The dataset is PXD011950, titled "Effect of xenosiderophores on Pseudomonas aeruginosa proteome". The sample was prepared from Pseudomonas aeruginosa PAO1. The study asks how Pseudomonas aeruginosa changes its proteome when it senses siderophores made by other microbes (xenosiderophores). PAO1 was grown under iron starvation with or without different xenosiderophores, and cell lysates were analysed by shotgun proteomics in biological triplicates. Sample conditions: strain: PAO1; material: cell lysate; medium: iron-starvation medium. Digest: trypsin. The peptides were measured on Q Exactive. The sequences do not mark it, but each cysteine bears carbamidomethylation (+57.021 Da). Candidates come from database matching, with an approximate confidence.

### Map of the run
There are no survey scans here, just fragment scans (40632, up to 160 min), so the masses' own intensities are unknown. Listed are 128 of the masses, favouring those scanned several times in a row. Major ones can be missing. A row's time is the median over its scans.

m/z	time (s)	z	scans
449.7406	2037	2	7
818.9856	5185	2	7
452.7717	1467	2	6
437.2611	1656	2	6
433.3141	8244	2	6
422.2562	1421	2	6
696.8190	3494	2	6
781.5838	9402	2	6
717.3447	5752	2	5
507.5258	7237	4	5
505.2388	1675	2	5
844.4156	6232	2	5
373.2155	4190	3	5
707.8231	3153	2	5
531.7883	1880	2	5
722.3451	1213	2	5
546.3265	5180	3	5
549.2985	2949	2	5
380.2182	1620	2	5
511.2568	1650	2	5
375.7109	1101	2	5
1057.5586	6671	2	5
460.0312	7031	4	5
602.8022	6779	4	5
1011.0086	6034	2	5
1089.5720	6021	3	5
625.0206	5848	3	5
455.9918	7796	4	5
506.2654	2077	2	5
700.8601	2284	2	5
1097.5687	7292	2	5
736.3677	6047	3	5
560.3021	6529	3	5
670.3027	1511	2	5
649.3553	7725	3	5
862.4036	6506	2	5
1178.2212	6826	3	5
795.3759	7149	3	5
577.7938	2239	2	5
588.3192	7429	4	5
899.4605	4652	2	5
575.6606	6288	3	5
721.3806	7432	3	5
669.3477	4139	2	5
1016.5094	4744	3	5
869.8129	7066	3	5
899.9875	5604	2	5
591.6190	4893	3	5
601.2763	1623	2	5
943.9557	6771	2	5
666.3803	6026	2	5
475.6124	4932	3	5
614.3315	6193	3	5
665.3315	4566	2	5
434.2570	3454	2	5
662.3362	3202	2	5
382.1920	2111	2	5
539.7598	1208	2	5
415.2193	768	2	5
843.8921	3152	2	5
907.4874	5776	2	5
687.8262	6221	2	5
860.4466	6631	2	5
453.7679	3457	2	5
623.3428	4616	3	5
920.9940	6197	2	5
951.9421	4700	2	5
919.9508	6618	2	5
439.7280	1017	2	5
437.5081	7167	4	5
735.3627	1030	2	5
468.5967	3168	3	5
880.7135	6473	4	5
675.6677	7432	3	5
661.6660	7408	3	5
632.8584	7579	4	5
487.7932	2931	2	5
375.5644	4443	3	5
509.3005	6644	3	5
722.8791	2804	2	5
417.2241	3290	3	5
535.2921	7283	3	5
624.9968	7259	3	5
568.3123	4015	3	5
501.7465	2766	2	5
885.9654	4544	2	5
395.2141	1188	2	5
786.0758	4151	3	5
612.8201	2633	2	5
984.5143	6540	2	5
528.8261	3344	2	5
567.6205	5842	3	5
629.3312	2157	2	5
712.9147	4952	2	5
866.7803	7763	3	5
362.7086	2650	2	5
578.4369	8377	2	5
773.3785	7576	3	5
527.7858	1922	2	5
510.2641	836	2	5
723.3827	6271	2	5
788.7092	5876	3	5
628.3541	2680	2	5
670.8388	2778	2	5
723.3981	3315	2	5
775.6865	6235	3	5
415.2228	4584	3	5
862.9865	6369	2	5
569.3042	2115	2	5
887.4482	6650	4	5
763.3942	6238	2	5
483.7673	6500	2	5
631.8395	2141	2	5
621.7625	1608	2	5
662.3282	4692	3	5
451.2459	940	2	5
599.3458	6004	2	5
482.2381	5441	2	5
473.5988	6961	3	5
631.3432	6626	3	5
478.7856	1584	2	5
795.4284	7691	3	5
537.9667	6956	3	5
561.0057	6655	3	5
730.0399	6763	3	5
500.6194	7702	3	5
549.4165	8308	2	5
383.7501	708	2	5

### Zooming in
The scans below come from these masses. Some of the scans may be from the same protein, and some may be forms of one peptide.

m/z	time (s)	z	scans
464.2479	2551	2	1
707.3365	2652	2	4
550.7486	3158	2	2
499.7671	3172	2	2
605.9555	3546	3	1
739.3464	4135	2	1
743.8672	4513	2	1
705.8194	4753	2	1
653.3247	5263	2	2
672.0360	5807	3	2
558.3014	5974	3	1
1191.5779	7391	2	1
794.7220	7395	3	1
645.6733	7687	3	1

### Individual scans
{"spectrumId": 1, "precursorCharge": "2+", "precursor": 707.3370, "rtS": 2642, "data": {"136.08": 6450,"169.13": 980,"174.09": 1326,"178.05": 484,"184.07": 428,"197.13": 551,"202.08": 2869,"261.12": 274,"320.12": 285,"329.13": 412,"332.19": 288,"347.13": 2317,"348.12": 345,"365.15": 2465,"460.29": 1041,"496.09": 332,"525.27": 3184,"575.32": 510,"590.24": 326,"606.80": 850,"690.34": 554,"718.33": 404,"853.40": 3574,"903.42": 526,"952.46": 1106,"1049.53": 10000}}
Assignment: NSYPVYDDKGQK (very high, 99%)
Protein: DUF541 domain-containing protein (PA4495, Q9HVS6)
Identified fragments:
ion	m/z
y3	332.19
y4	460.29
y5	575.32
y6	690.34
y7	853.40
y8	952.46
y9	1049.53
y9(2+)	525.27
y10(2+)	606.80
b2	202.08
b3	365.15
b2-18	184.07
b3-18	347.13
b3-17	348.12
a2	174.09
int. PV-28	169.13
int. PV	197.13
imm(Y)	136.08

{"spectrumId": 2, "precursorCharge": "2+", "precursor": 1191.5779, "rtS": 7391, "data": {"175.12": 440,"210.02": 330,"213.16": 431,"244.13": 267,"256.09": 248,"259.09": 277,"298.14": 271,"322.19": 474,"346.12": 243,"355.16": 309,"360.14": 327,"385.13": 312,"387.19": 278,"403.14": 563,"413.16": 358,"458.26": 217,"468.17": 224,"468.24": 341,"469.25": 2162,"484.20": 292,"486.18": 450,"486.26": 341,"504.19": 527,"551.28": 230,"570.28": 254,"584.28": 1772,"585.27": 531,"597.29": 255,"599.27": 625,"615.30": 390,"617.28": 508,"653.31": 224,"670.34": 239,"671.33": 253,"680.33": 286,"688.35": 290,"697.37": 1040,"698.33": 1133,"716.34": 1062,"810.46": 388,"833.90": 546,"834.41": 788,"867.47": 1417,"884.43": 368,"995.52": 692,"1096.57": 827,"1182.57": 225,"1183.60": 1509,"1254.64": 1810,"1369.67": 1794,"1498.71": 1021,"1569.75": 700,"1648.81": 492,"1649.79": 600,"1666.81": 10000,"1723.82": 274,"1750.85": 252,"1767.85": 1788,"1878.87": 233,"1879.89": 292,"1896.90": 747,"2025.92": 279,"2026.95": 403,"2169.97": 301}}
Assignment: LVGSEETPAEDASTQGLIDFFR (very high, 99%)
Protein: Glucose-6-phosphate isomerase (pgi, Q9HV67)
Identified fragments:
ion	m/z
y1	175.12
y2	322.19
y3	469.25
y4	584.28
y5	697.37
y6	810.46
y7	867.47
y8	995.52
y9	1096.57
y10	1183.60
y11	1254.64
y12	1369.67
y13	1498.71
y14	1569.75
y15	1666.81
y15(2+)	833.90
y16	1767.85
y17	1896.90
y18	2025.92
y20	2169.97
b2	213.16
b5	486.26
b6	615.30
b7	716.34
b9	884.43
y15-18	1648.81
y15-17	1649.79
y17-18	1878.87
b5-18	468.24
b6-18	597.29
b7-18	698.33
a5	458.26
a7	688.35
precursor-18(2+)	1182.57
int. VGS	244.13
int. EE	259.09
int. PAE	298.14
int. SEE	346.12
int. EET	360.14
int. GSEE	403.14
int. PAED	413.16
int. PAEDA	484.20
y15(2+)+i	834.41
y17-18+i	1879.89

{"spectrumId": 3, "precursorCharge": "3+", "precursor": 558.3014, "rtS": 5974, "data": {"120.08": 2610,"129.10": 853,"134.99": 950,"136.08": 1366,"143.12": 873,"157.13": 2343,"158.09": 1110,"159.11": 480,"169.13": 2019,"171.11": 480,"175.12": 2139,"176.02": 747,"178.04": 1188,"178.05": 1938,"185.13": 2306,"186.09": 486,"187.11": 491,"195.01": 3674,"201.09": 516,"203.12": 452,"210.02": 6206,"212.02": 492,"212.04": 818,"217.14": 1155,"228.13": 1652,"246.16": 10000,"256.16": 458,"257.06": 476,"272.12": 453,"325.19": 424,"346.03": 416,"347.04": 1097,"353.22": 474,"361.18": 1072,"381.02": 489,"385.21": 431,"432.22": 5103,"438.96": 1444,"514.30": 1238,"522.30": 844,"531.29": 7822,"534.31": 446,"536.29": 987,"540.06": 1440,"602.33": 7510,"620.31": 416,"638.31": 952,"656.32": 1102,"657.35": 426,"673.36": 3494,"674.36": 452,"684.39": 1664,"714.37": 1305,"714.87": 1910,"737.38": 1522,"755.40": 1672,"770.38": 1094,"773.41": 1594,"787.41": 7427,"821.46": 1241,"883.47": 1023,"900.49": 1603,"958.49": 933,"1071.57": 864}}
Assignment: LAAETTSVLNAAVADAR (very high, 99%)
Protein: DUF541 domain-containing protein (PA4495, Q9HVS6)
Identified fragments:
ion	m/z
y1	175.12
y2	246.16
y3	361.18
y4	432.22
y5	531.29
y6	602.33
y7	673.36
y8	787.41
y9	900.49
b2	185.13
b3	256.16
b4	385.21
b8	773.41
b11	1071.57
y1-17	158.09
y8-17	770.38
y9-17	883.47
b7-18	656.32
b8-18	755.40
a2	157.13
int. AV-28	143.12
int. SV-28	159.11
int. AV	171.11
int. NA	186.09
int. SV	187.11
int. AE	201.09
int. LN	228.13
int. AAE	272.12

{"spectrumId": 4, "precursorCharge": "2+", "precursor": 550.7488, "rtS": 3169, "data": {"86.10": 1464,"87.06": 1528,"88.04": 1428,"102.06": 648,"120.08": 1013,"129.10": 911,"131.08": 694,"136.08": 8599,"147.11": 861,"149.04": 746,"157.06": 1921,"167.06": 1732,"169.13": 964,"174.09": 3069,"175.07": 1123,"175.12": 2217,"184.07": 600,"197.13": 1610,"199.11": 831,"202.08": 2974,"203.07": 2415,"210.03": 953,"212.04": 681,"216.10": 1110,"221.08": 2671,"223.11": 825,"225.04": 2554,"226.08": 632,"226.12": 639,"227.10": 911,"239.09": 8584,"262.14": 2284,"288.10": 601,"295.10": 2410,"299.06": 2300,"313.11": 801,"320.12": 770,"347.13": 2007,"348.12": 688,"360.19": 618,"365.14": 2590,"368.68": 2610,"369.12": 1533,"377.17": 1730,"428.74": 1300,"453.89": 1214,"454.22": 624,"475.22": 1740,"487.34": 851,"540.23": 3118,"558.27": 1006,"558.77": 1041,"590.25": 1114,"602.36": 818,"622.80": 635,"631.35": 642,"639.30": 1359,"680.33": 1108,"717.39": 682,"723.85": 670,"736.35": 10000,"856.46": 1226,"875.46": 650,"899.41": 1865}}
Compared with scan 1, this peptide measures about 313.18 Da lighter. Recurring here: scan 1's b2 and b3. Moved by the same mass: that scan's y4 to 147.11 (y1 here), y5 to 262.14 (y2 here), y6 to 377.17 (y3 here), y7 to 540.23 (y4 here), y8 to 639.30 (y5 here).
Assignment: NSYPVYDDK (very high, 99%)
Protein: DUF541 domain-containing protein (PA4495, Q9HVS6)
Identified fragments:
ion	m/z
y1	147.11
y2	262.14
y3	377.17
y4	540.23
y5	639.30
y6	736.35
y6(2+)	368.68
y7	899.41
b2	202.08
b3	365.14
y1-18	129.10
b2-18	184.07
b3-18	347.13
b3-17	348.12
a1	87.06
a2	174.09
int. PV-28	169.13
int. PV	197.13
int. YPV	360.19
int. PVYD	475.22
int. PVYDD	590.25
imm(D)	88.04
imm(Y)	136.08
Probable co-eluting peptide: SDSPEQESADDALKR (3+), giving y1 175.12, b2 203.07, y4 487.34, y5 602.36, y6 717.39, y8 875.46

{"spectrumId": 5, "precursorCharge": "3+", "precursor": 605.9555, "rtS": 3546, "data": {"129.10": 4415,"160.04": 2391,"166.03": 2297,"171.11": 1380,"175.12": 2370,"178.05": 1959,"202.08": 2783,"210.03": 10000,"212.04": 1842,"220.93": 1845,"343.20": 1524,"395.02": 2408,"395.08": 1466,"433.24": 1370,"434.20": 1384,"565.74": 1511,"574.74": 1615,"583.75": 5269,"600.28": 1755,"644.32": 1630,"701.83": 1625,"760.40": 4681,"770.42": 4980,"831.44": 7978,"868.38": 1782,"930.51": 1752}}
Assignment: unassigned

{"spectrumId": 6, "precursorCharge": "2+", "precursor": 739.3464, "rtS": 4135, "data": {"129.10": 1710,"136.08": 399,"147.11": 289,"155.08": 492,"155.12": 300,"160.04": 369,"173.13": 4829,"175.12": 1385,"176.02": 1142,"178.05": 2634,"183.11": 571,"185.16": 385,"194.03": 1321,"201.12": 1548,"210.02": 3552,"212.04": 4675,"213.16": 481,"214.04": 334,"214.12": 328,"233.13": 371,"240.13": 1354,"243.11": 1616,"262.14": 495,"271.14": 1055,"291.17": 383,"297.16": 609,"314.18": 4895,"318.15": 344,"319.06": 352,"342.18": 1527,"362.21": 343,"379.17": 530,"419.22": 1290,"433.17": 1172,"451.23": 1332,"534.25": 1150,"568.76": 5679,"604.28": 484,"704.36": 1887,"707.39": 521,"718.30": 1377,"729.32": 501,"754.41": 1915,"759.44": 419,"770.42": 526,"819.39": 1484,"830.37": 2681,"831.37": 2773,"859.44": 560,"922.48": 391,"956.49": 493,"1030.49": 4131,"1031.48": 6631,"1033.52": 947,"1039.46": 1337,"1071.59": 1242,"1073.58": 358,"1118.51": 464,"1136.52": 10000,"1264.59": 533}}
Assignment: GGVGAPGYDGLDGASGK (very high, 99%)
Protein: Collagen-like protein (PA1043, Q9I4T1)
Identified fragments:
ion	m/z
y1	147.11
y3	291.17
y4	362.21
y5	419.22
y6	534.25
y8	704.36
y9	819.39
y11	1039.46
y12	1136.52
y12(2+)	568.76
y13(2+)	604.28
y14	1264.59
b3	214.12
b4	271.14
b5	342.18
b10	831.37
y1-18	129.10
y12-18	1118.51
a5	314.18
int. PGY	318.15
int. PGYD	433.17
imm(Y)	136.08

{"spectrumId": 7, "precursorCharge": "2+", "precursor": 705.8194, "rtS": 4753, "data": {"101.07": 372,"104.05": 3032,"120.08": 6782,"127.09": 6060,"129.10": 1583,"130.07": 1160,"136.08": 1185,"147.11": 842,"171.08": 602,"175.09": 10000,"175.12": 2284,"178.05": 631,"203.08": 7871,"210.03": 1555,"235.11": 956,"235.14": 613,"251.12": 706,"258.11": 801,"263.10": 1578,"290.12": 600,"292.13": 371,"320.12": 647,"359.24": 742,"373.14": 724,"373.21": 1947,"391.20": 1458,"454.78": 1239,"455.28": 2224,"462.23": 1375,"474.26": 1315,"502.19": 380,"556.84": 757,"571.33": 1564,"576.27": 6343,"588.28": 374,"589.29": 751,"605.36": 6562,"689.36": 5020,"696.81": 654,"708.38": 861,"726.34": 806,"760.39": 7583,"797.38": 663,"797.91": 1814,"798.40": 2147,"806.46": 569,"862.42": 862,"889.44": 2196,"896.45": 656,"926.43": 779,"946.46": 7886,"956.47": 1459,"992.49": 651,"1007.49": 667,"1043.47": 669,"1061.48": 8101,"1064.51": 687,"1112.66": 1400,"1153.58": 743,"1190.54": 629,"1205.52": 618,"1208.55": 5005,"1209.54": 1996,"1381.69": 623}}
Assignment: AMFDGEAINASER (very high, 99%)
Protein: Glucose-6-phosphate isomerase (pgi, Q9HV67)
Identified fragments:
ion	m/z
y1	175.12
y3	391.20
y4	462.23
y5	576.27
y6	689.36
y7	760.39
y8	889.44
y9	946.46
y10	1061.48
y11	1208.55
b2	203.08
y10-18	1043.47
y11-18	1190.54
a2	175.09
precursor-18(2+)	696.81
int. FD-28	235.11
int. GEA	258.11
int. FD	263.10
int. FDG	320.12
imm(M)	104.05
imm(F)	120.08

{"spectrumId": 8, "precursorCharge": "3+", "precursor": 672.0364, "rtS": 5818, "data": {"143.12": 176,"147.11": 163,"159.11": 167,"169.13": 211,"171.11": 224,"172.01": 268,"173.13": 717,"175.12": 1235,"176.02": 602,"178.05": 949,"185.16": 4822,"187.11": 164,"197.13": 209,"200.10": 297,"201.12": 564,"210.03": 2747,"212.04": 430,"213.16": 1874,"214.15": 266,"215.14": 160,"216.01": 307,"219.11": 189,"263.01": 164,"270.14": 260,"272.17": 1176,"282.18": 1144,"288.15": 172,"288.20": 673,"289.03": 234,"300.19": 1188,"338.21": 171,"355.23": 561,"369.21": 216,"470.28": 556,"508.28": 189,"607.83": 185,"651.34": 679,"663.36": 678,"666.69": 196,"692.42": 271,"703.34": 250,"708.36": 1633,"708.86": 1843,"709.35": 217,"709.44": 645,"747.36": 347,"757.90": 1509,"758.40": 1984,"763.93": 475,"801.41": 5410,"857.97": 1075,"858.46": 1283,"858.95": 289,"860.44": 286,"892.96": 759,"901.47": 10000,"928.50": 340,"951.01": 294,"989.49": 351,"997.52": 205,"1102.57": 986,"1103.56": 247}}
Assignment: LVSLSVNSAGAPRPYPVMR (very high, 99%)
Protein: DUF541 domain-containing protein (PA4495, Q9HVS6)
Identified fragments:
ion	m/z
y1	175.12
y8(2+)	508.28
y11(2+)	607.83
y12(2+)	651.34
y13(2+)	708.36
y14(2+)	757.90
y15(2+)	801.41
y16(2+)	857.97
y17(2+)	901.47
y18(2+)	951.01
b2	213.16
b3	300.19
b10	928.50
y17-17(2+)	892.96
b3-18	282.18
a2	185.16
int. VS-28	159.11
int. PV-28	169.13
int. SL-28	173.13
int. VS	187.11
int. PV	197.13
int. AGA	200.10
int. SL	201.12
y13(2+)+i	708.86
y14(2+)+i	758.40

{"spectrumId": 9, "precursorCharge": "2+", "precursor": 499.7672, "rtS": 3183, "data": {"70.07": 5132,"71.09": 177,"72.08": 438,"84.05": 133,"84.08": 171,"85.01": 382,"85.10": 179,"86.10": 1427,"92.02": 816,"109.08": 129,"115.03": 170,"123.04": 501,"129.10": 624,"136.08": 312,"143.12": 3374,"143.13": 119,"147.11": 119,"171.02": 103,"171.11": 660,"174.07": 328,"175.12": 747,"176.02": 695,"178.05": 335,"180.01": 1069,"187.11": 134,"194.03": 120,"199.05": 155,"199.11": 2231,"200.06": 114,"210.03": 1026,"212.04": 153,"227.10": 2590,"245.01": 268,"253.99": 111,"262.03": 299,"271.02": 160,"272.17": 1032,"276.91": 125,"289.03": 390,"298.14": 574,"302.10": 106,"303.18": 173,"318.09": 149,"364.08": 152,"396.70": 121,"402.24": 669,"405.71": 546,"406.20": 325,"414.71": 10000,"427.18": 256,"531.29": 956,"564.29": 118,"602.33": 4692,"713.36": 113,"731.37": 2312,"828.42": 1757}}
Assignment: GLPEAEVQR (very high, 99%)
Protein: Glucose-6-phosphate isomerase (pgi, Q9HV67)
Identified fragments:
ion	m/z
y1	175.12
y2	303.18
y3	402.24
y4	531.29
y5	602.33
y6	731.37
y7	828.42
y7(2+)	414.71
b2	171.11
y6-18	713.36
y7-18(2+)	405.71
y7-17(2+)	406.20
a2	143.12
int. PE-28	199.11
int. PE	227.10
int. PEA	298.14
int. PEAE	427.18
imm(P)	70.07
imm(V)	72.08
imm(E-18)	84.05
imm(L/I)	86.10

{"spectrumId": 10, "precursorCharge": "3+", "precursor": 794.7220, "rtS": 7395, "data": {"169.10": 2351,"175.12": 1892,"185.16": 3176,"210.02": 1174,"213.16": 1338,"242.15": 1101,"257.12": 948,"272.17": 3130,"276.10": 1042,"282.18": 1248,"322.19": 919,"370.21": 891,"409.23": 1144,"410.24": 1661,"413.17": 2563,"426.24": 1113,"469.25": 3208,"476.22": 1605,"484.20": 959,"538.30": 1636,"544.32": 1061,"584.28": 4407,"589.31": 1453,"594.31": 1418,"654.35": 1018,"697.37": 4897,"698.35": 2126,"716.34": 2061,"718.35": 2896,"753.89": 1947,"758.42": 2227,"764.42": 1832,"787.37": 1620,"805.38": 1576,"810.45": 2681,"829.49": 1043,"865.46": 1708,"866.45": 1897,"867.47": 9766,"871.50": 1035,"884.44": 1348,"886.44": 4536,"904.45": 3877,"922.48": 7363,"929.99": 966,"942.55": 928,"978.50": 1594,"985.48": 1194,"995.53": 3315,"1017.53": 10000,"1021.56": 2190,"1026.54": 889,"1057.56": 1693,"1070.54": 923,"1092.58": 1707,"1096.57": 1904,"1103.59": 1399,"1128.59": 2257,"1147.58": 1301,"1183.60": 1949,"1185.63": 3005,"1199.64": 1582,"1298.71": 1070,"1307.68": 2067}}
Same neutral mass as scan 2, at another charge and at about the same time. Shared peaks include that scan's y3, y4, y5, y6, y7, y8, y9 and y10.
Assignment: LVGSEETPAEDASTQGLIDFFR (very high, 99%)
Protein: Glucose-6-phosphate isomerase (pgi, Q9HV67)
Identified fragments:
ion	m/z
y1	175.12
y2	322.19
y3	469.25
y4	584.28
y5	697.37
y6	810.45
y7	867.47
y8	995.53
y9	1096.57
y10	1183.60
b2	213.16
b7	716.34
b9	884.44
y8-17	978.50
a2	185.16
int. PAED	413.17
int. PAEDA	484.20

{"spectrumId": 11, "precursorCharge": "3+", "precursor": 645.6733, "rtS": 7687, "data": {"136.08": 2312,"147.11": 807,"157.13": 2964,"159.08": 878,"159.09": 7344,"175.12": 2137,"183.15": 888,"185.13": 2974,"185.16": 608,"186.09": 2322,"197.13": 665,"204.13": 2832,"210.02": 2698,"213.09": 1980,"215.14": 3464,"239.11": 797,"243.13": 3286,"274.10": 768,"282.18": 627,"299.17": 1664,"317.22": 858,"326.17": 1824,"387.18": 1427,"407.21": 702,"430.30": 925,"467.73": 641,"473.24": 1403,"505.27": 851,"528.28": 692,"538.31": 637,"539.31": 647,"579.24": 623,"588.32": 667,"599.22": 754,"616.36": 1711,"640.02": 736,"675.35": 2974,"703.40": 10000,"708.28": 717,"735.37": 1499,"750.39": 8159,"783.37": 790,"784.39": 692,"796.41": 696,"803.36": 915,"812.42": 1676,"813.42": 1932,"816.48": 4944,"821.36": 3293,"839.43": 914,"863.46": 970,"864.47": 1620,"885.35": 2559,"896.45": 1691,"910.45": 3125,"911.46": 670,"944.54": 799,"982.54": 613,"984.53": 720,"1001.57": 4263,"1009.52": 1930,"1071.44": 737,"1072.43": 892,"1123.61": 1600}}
Assignment: LESSDFAALGQLSADLLGK (very high, 99%)
Protein: DUF541 domain-containing protein (PA4495, Q9HVS6)
Identified fragments:
ion	m/z
y1	147.11
y2	204.13
y3	317.22
y4	430.30
y6	616.36
y7	703.40
y8	816.48
y9	944.54
y10	1001.57
y18(2+)	911.46
b2	243.13
b8	821.36
y10-17	984.53
b8-18	803.36
a2	215.14
int. SAD	274.10
int. LGQ	299.17
int. LSAD	387.18
Probable co-eluting peptide: THDMNTANWIPDLFMK (3+), giving b2 239.11, y4 538.31, b5 599.22, y6 750.39, y7 863.46, b8 885.35

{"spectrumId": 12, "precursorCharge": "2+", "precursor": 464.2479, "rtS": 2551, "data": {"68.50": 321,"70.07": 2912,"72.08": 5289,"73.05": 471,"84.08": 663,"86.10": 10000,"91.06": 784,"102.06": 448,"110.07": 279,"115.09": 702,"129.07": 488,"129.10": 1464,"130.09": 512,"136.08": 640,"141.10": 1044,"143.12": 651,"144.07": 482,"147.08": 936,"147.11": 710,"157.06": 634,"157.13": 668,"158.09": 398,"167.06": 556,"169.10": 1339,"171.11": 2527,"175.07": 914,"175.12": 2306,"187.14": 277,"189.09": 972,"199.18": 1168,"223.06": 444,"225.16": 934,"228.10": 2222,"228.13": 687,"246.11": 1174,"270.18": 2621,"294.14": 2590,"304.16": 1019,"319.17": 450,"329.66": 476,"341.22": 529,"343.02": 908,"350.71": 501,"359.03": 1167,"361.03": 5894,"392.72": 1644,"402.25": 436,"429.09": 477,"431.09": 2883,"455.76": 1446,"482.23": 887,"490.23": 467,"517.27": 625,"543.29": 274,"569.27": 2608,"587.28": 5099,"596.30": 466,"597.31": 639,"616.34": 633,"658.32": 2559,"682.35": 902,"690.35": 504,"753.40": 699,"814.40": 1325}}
Assignment: IGVAPGEER (very high, 99%)
Protein: Collagen-like protein (PA1043, Q9I4T1)
Identified fragments:
ion	m/z
y1	175.12
y2	304.16
y4	490.23
y5	587.28
y5(2+)	294.14
y6	658.32
y6(2+)	329.66
y8	814.40
b2	171.11
b3	270.18
b4	341.22
y1-17	158.09
y5-18	569.27
a2	143.12
int. AP-28	141.10
int. AP	169.10
int. GVA	228.13
imm(P)	70.07
imm(V)	72.08
imm(L/I)	86.10
imm(E)	102.06
Probable co-eluting peptide: AAPAVDAGVR (2+), giving y4 402.25, y5 517.27, b7 596.30, y6 616.34

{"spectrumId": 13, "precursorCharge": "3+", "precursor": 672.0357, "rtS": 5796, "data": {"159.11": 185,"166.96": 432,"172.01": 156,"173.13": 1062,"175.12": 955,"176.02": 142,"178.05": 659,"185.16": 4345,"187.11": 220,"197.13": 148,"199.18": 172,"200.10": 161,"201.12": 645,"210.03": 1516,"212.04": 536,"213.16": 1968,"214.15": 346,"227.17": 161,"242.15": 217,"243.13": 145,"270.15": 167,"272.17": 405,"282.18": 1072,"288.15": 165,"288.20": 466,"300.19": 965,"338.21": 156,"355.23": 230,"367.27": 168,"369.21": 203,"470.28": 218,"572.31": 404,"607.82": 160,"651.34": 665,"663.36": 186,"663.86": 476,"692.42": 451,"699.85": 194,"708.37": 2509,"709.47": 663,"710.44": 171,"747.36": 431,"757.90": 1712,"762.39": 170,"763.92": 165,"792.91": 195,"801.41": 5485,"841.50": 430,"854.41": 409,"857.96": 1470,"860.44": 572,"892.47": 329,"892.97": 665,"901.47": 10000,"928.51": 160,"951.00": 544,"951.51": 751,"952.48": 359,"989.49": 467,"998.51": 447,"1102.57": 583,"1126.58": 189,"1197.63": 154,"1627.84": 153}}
Same precursor as scan 8 and at about the same time. Shared peaks include that scan's y11(2+), y12(2+), y13(2+), y14(2+), y15(2+), y16(2+), y17(2+) and y18(2+).
Assignment: LVSLSVNSAGAPRPYPVMR (very high, 99%)
Protein: DUF541 domain-containing protein (PA4495, Q9HVS6)
Identified fragments:
ion	m/z
y1	175.12
y6	762.39
y10(2+)	572.31
y11(2+)	607.82
y12(2+)	651.34
y13(2+)	708.37
y14(2+)	757.90
y15(2+)	801.41
y16(2+)	857.96
y17(2+)	901.47
y18(2+)	951.00
b2	213.16
b3	300.19
b10	928.51
y4-17(2+)	243.13
y8-17	998.51
y10-17	1126.58
y11-17	1197.63
y13-17(2+)	699.85
y15-17(2+)	792.91
y17-18(2+)	892.47
y17-17(2+)	892.97
b3-18	282.18
a2	185.16
int. VS-28	159.11
int. SL-28	173.13
int. VS	187.11
int. PV	197.13
int. AGA	200.10
int. SL	201.12
int. SLS-18	270.15
int. SLS	288.15
y18(2+)+i	951.51

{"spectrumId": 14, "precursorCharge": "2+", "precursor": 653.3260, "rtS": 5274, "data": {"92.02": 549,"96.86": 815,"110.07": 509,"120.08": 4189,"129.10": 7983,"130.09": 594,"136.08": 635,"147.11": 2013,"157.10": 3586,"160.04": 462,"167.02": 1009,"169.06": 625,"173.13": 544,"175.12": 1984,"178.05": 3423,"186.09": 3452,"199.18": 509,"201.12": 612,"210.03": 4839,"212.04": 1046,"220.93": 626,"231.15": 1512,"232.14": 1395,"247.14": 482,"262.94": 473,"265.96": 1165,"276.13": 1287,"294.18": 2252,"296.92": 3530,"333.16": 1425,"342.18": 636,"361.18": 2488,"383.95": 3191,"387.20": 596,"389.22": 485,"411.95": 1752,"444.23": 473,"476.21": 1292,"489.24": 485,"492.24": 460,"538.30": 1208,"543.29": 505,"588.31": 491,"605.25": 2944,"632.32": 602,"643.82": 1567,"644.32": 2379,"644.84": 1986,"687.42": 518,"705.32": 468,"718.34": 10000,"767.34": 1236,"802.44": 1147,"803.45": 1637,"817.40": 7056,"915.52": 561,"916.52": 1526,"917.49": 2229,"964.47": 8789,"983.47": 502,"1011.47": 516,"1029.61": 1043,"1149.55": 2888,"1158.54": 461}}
Assignment: GVGQFVLEDEGR (very high, 99%)
Protein: tRNA 2-selenouridine synthase (selU, Q9I382)
Identified fragments:
ion	m/z
y1	175.12
y2	232.14
y3	361.18
y4	476.21
y5	605.25
y6	718.34
y7	817.40
y8	964.47
y10	1149.55
b2	157.10
b4	342.18
b5	489.24
b6	588.31
a2	129.10
precursor-18(2+)	644.32
int. GQ	186.09
int. FV	247.14
int. QF	276.13
int. GQF	333.16
imm(F)	120.08

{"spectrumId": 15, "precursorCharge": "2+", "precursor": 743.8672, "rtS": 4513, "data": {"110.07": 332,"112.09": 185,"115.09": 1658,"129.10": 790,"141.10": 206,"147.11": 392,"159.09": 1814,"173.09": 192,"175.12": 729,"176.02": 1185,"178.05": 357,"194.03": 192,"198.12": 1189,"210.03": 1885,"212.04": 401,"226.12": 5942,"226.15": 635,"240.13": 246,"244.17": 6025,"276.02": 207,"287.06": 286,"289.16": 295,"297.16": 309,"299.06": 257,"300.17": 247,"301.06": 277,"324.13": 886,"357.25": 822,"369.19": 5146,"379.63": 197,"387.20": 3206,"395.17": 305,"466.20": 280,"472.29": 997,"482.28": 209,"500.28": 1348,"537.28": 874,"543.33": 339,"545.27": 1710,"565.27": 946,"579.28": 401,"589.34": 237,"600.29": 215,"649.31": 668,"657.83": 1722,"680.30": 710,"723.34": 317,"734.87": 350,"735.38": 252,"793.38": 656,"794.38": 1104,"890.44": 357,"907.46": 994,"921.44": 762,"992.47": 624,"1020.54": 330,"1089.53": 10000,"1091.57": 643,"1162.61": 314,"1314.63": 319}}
Assignment: ATPQPAQIDFENR (very high, 99%)
Protein: tRNA 2-selenouridine synthase (selU, Q9I382)
Identified fragments:
ion	m/z
y1	175.12
y2	289.16
y4	565.27
y5	680.30
y6	793.38
y7	921.44
y8	992.47
y9	1089.53
y9(2+)	545.27
y11	1314.63
y11(2+)	657.83
b2	173.09
y10-18(2+)	600.29
y11-17(2+)	649.31
precursor-18(2+)	734.87
int. QPA	297.16
imm(R-17)	112.09
Probable co-eluting peptide: GEHAALLAADGAYAR (2+), giving b3 324.13, b4 395.17, b5 466.20, y5 537.28, b6 579.28, y7 723.34, y8 794.38, y9 907.46

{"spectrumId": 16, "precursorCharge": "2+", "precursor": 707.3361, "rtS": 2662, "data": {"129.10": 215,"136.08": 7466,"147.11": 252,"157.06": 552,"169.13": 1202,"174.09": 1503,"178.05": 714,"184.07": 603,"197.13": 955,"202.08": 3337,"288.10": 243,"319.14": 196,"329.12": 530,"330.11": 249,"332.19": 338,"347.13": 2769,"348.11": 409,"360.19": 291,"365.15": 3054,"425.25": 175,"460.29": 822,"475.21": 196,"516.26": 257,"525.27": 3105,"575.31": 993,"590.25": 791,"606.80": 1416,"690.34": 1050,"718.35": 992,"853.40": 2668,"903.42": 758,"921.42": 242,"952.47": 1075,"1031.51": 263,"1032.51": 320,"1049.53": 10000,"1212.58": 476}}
The same precursor as scan 1 and at about the same time. Recurring here: that scan's y4, y5, y6, y7, y8, y9, y9(2+) and y10(2+).
Assignment: NSYPVYDDKGQK (very high, 99%)
Protein: DUF541 domain-containing protein (PA4495, Q9HVS6)
Identified fragments:
ion	m/z
y1	147.11
y3	332.19
y4	460.29
y5	575.31
y6	690.34
y7	853.40
y8	952.47
y9	1049.53
y9(2+)	525.27
y10	1212.58
y10(2+)	606.80
b2	202.08
b3	365.15
y1-18	129.10
y9-18	1031.51
y9-17	1032.51
y9-18(2+)	516.26
b2-18	184.07
b3-18	347.13
b3-17	348.11
a2	174.09
int. PV-28	169.13
int. PV	197.13
int. YPV	360.19
int. PVYDD	590.25
imm(Y)	136.08

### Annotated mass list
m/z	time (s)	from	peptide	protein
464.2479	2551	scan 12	IGVAPGEER	Collagen-like protein (Q9I4T1)
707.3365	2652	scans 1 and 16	NSYPVYDDKGQK	DUF541 domain-containing protein (Q9HVS6)
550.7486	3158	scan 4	NSYPVYDDK	DUF541 domain-containing protein (Q9HVS6)
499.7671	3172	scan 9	GLPEAEVQR	pgi
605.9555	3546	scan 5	unassigned	-
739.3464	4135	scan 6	GGVGAPGYDGLDGASGK	Collagen-like protein (Q9I4T1)
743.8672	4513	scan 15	ATPQPAQIDFENR	selU
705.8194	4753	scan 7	AMFDGEAINASER	pgi
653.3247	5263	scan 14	GVGQFVLEDEGR	selU
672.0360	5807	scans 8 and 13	LVSLSVNSAGAPRPYPVMR	DUF541 domain-containing protein (Q9HVS6)
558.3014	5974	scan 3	LAAETTSVLNAAVADAR	DUF541 domain-containing protein (Q9HVS6)
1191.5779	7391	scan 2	LVGSEETPAEDASTQGLIDFFR	pgi
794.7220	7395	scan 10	LVGSEETPAEDASTQGLIDFFR	pgi
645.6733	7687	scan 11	LESSDFAALGQLSADLLGK	DUF541 domain-containing protein (Q9HVS6)

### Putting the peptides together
- Scans 1, 3, 4, 8, 11, 13 and 16: 5 peptides of DUF541 domain-containing protein (PA4495, Q9HVS6). These scans cover residues 62-78, 91-102, 114-132 and 180-198 of its 236 residues.
- Scans 2, 7, 9 and 10: 3 peptides of Glucose-6-phosphate isomerase (pgi, Q9HV67). These scans cover residues 84-96, 452-460 and 528-549 of its 554 residues.
- Scans 6 and 12: 2 peptides of Collagen-like protein (PA1043, Q9I4T1). These scans cover residues 89-97 and 150-166 of its 269 residues.
- Scans 14 and 15: 2 peptides of tRNA 2-selenouridine synthase (selU, Q9I382). These scans cover residues 183-195 and 207-218 of its 369 residues.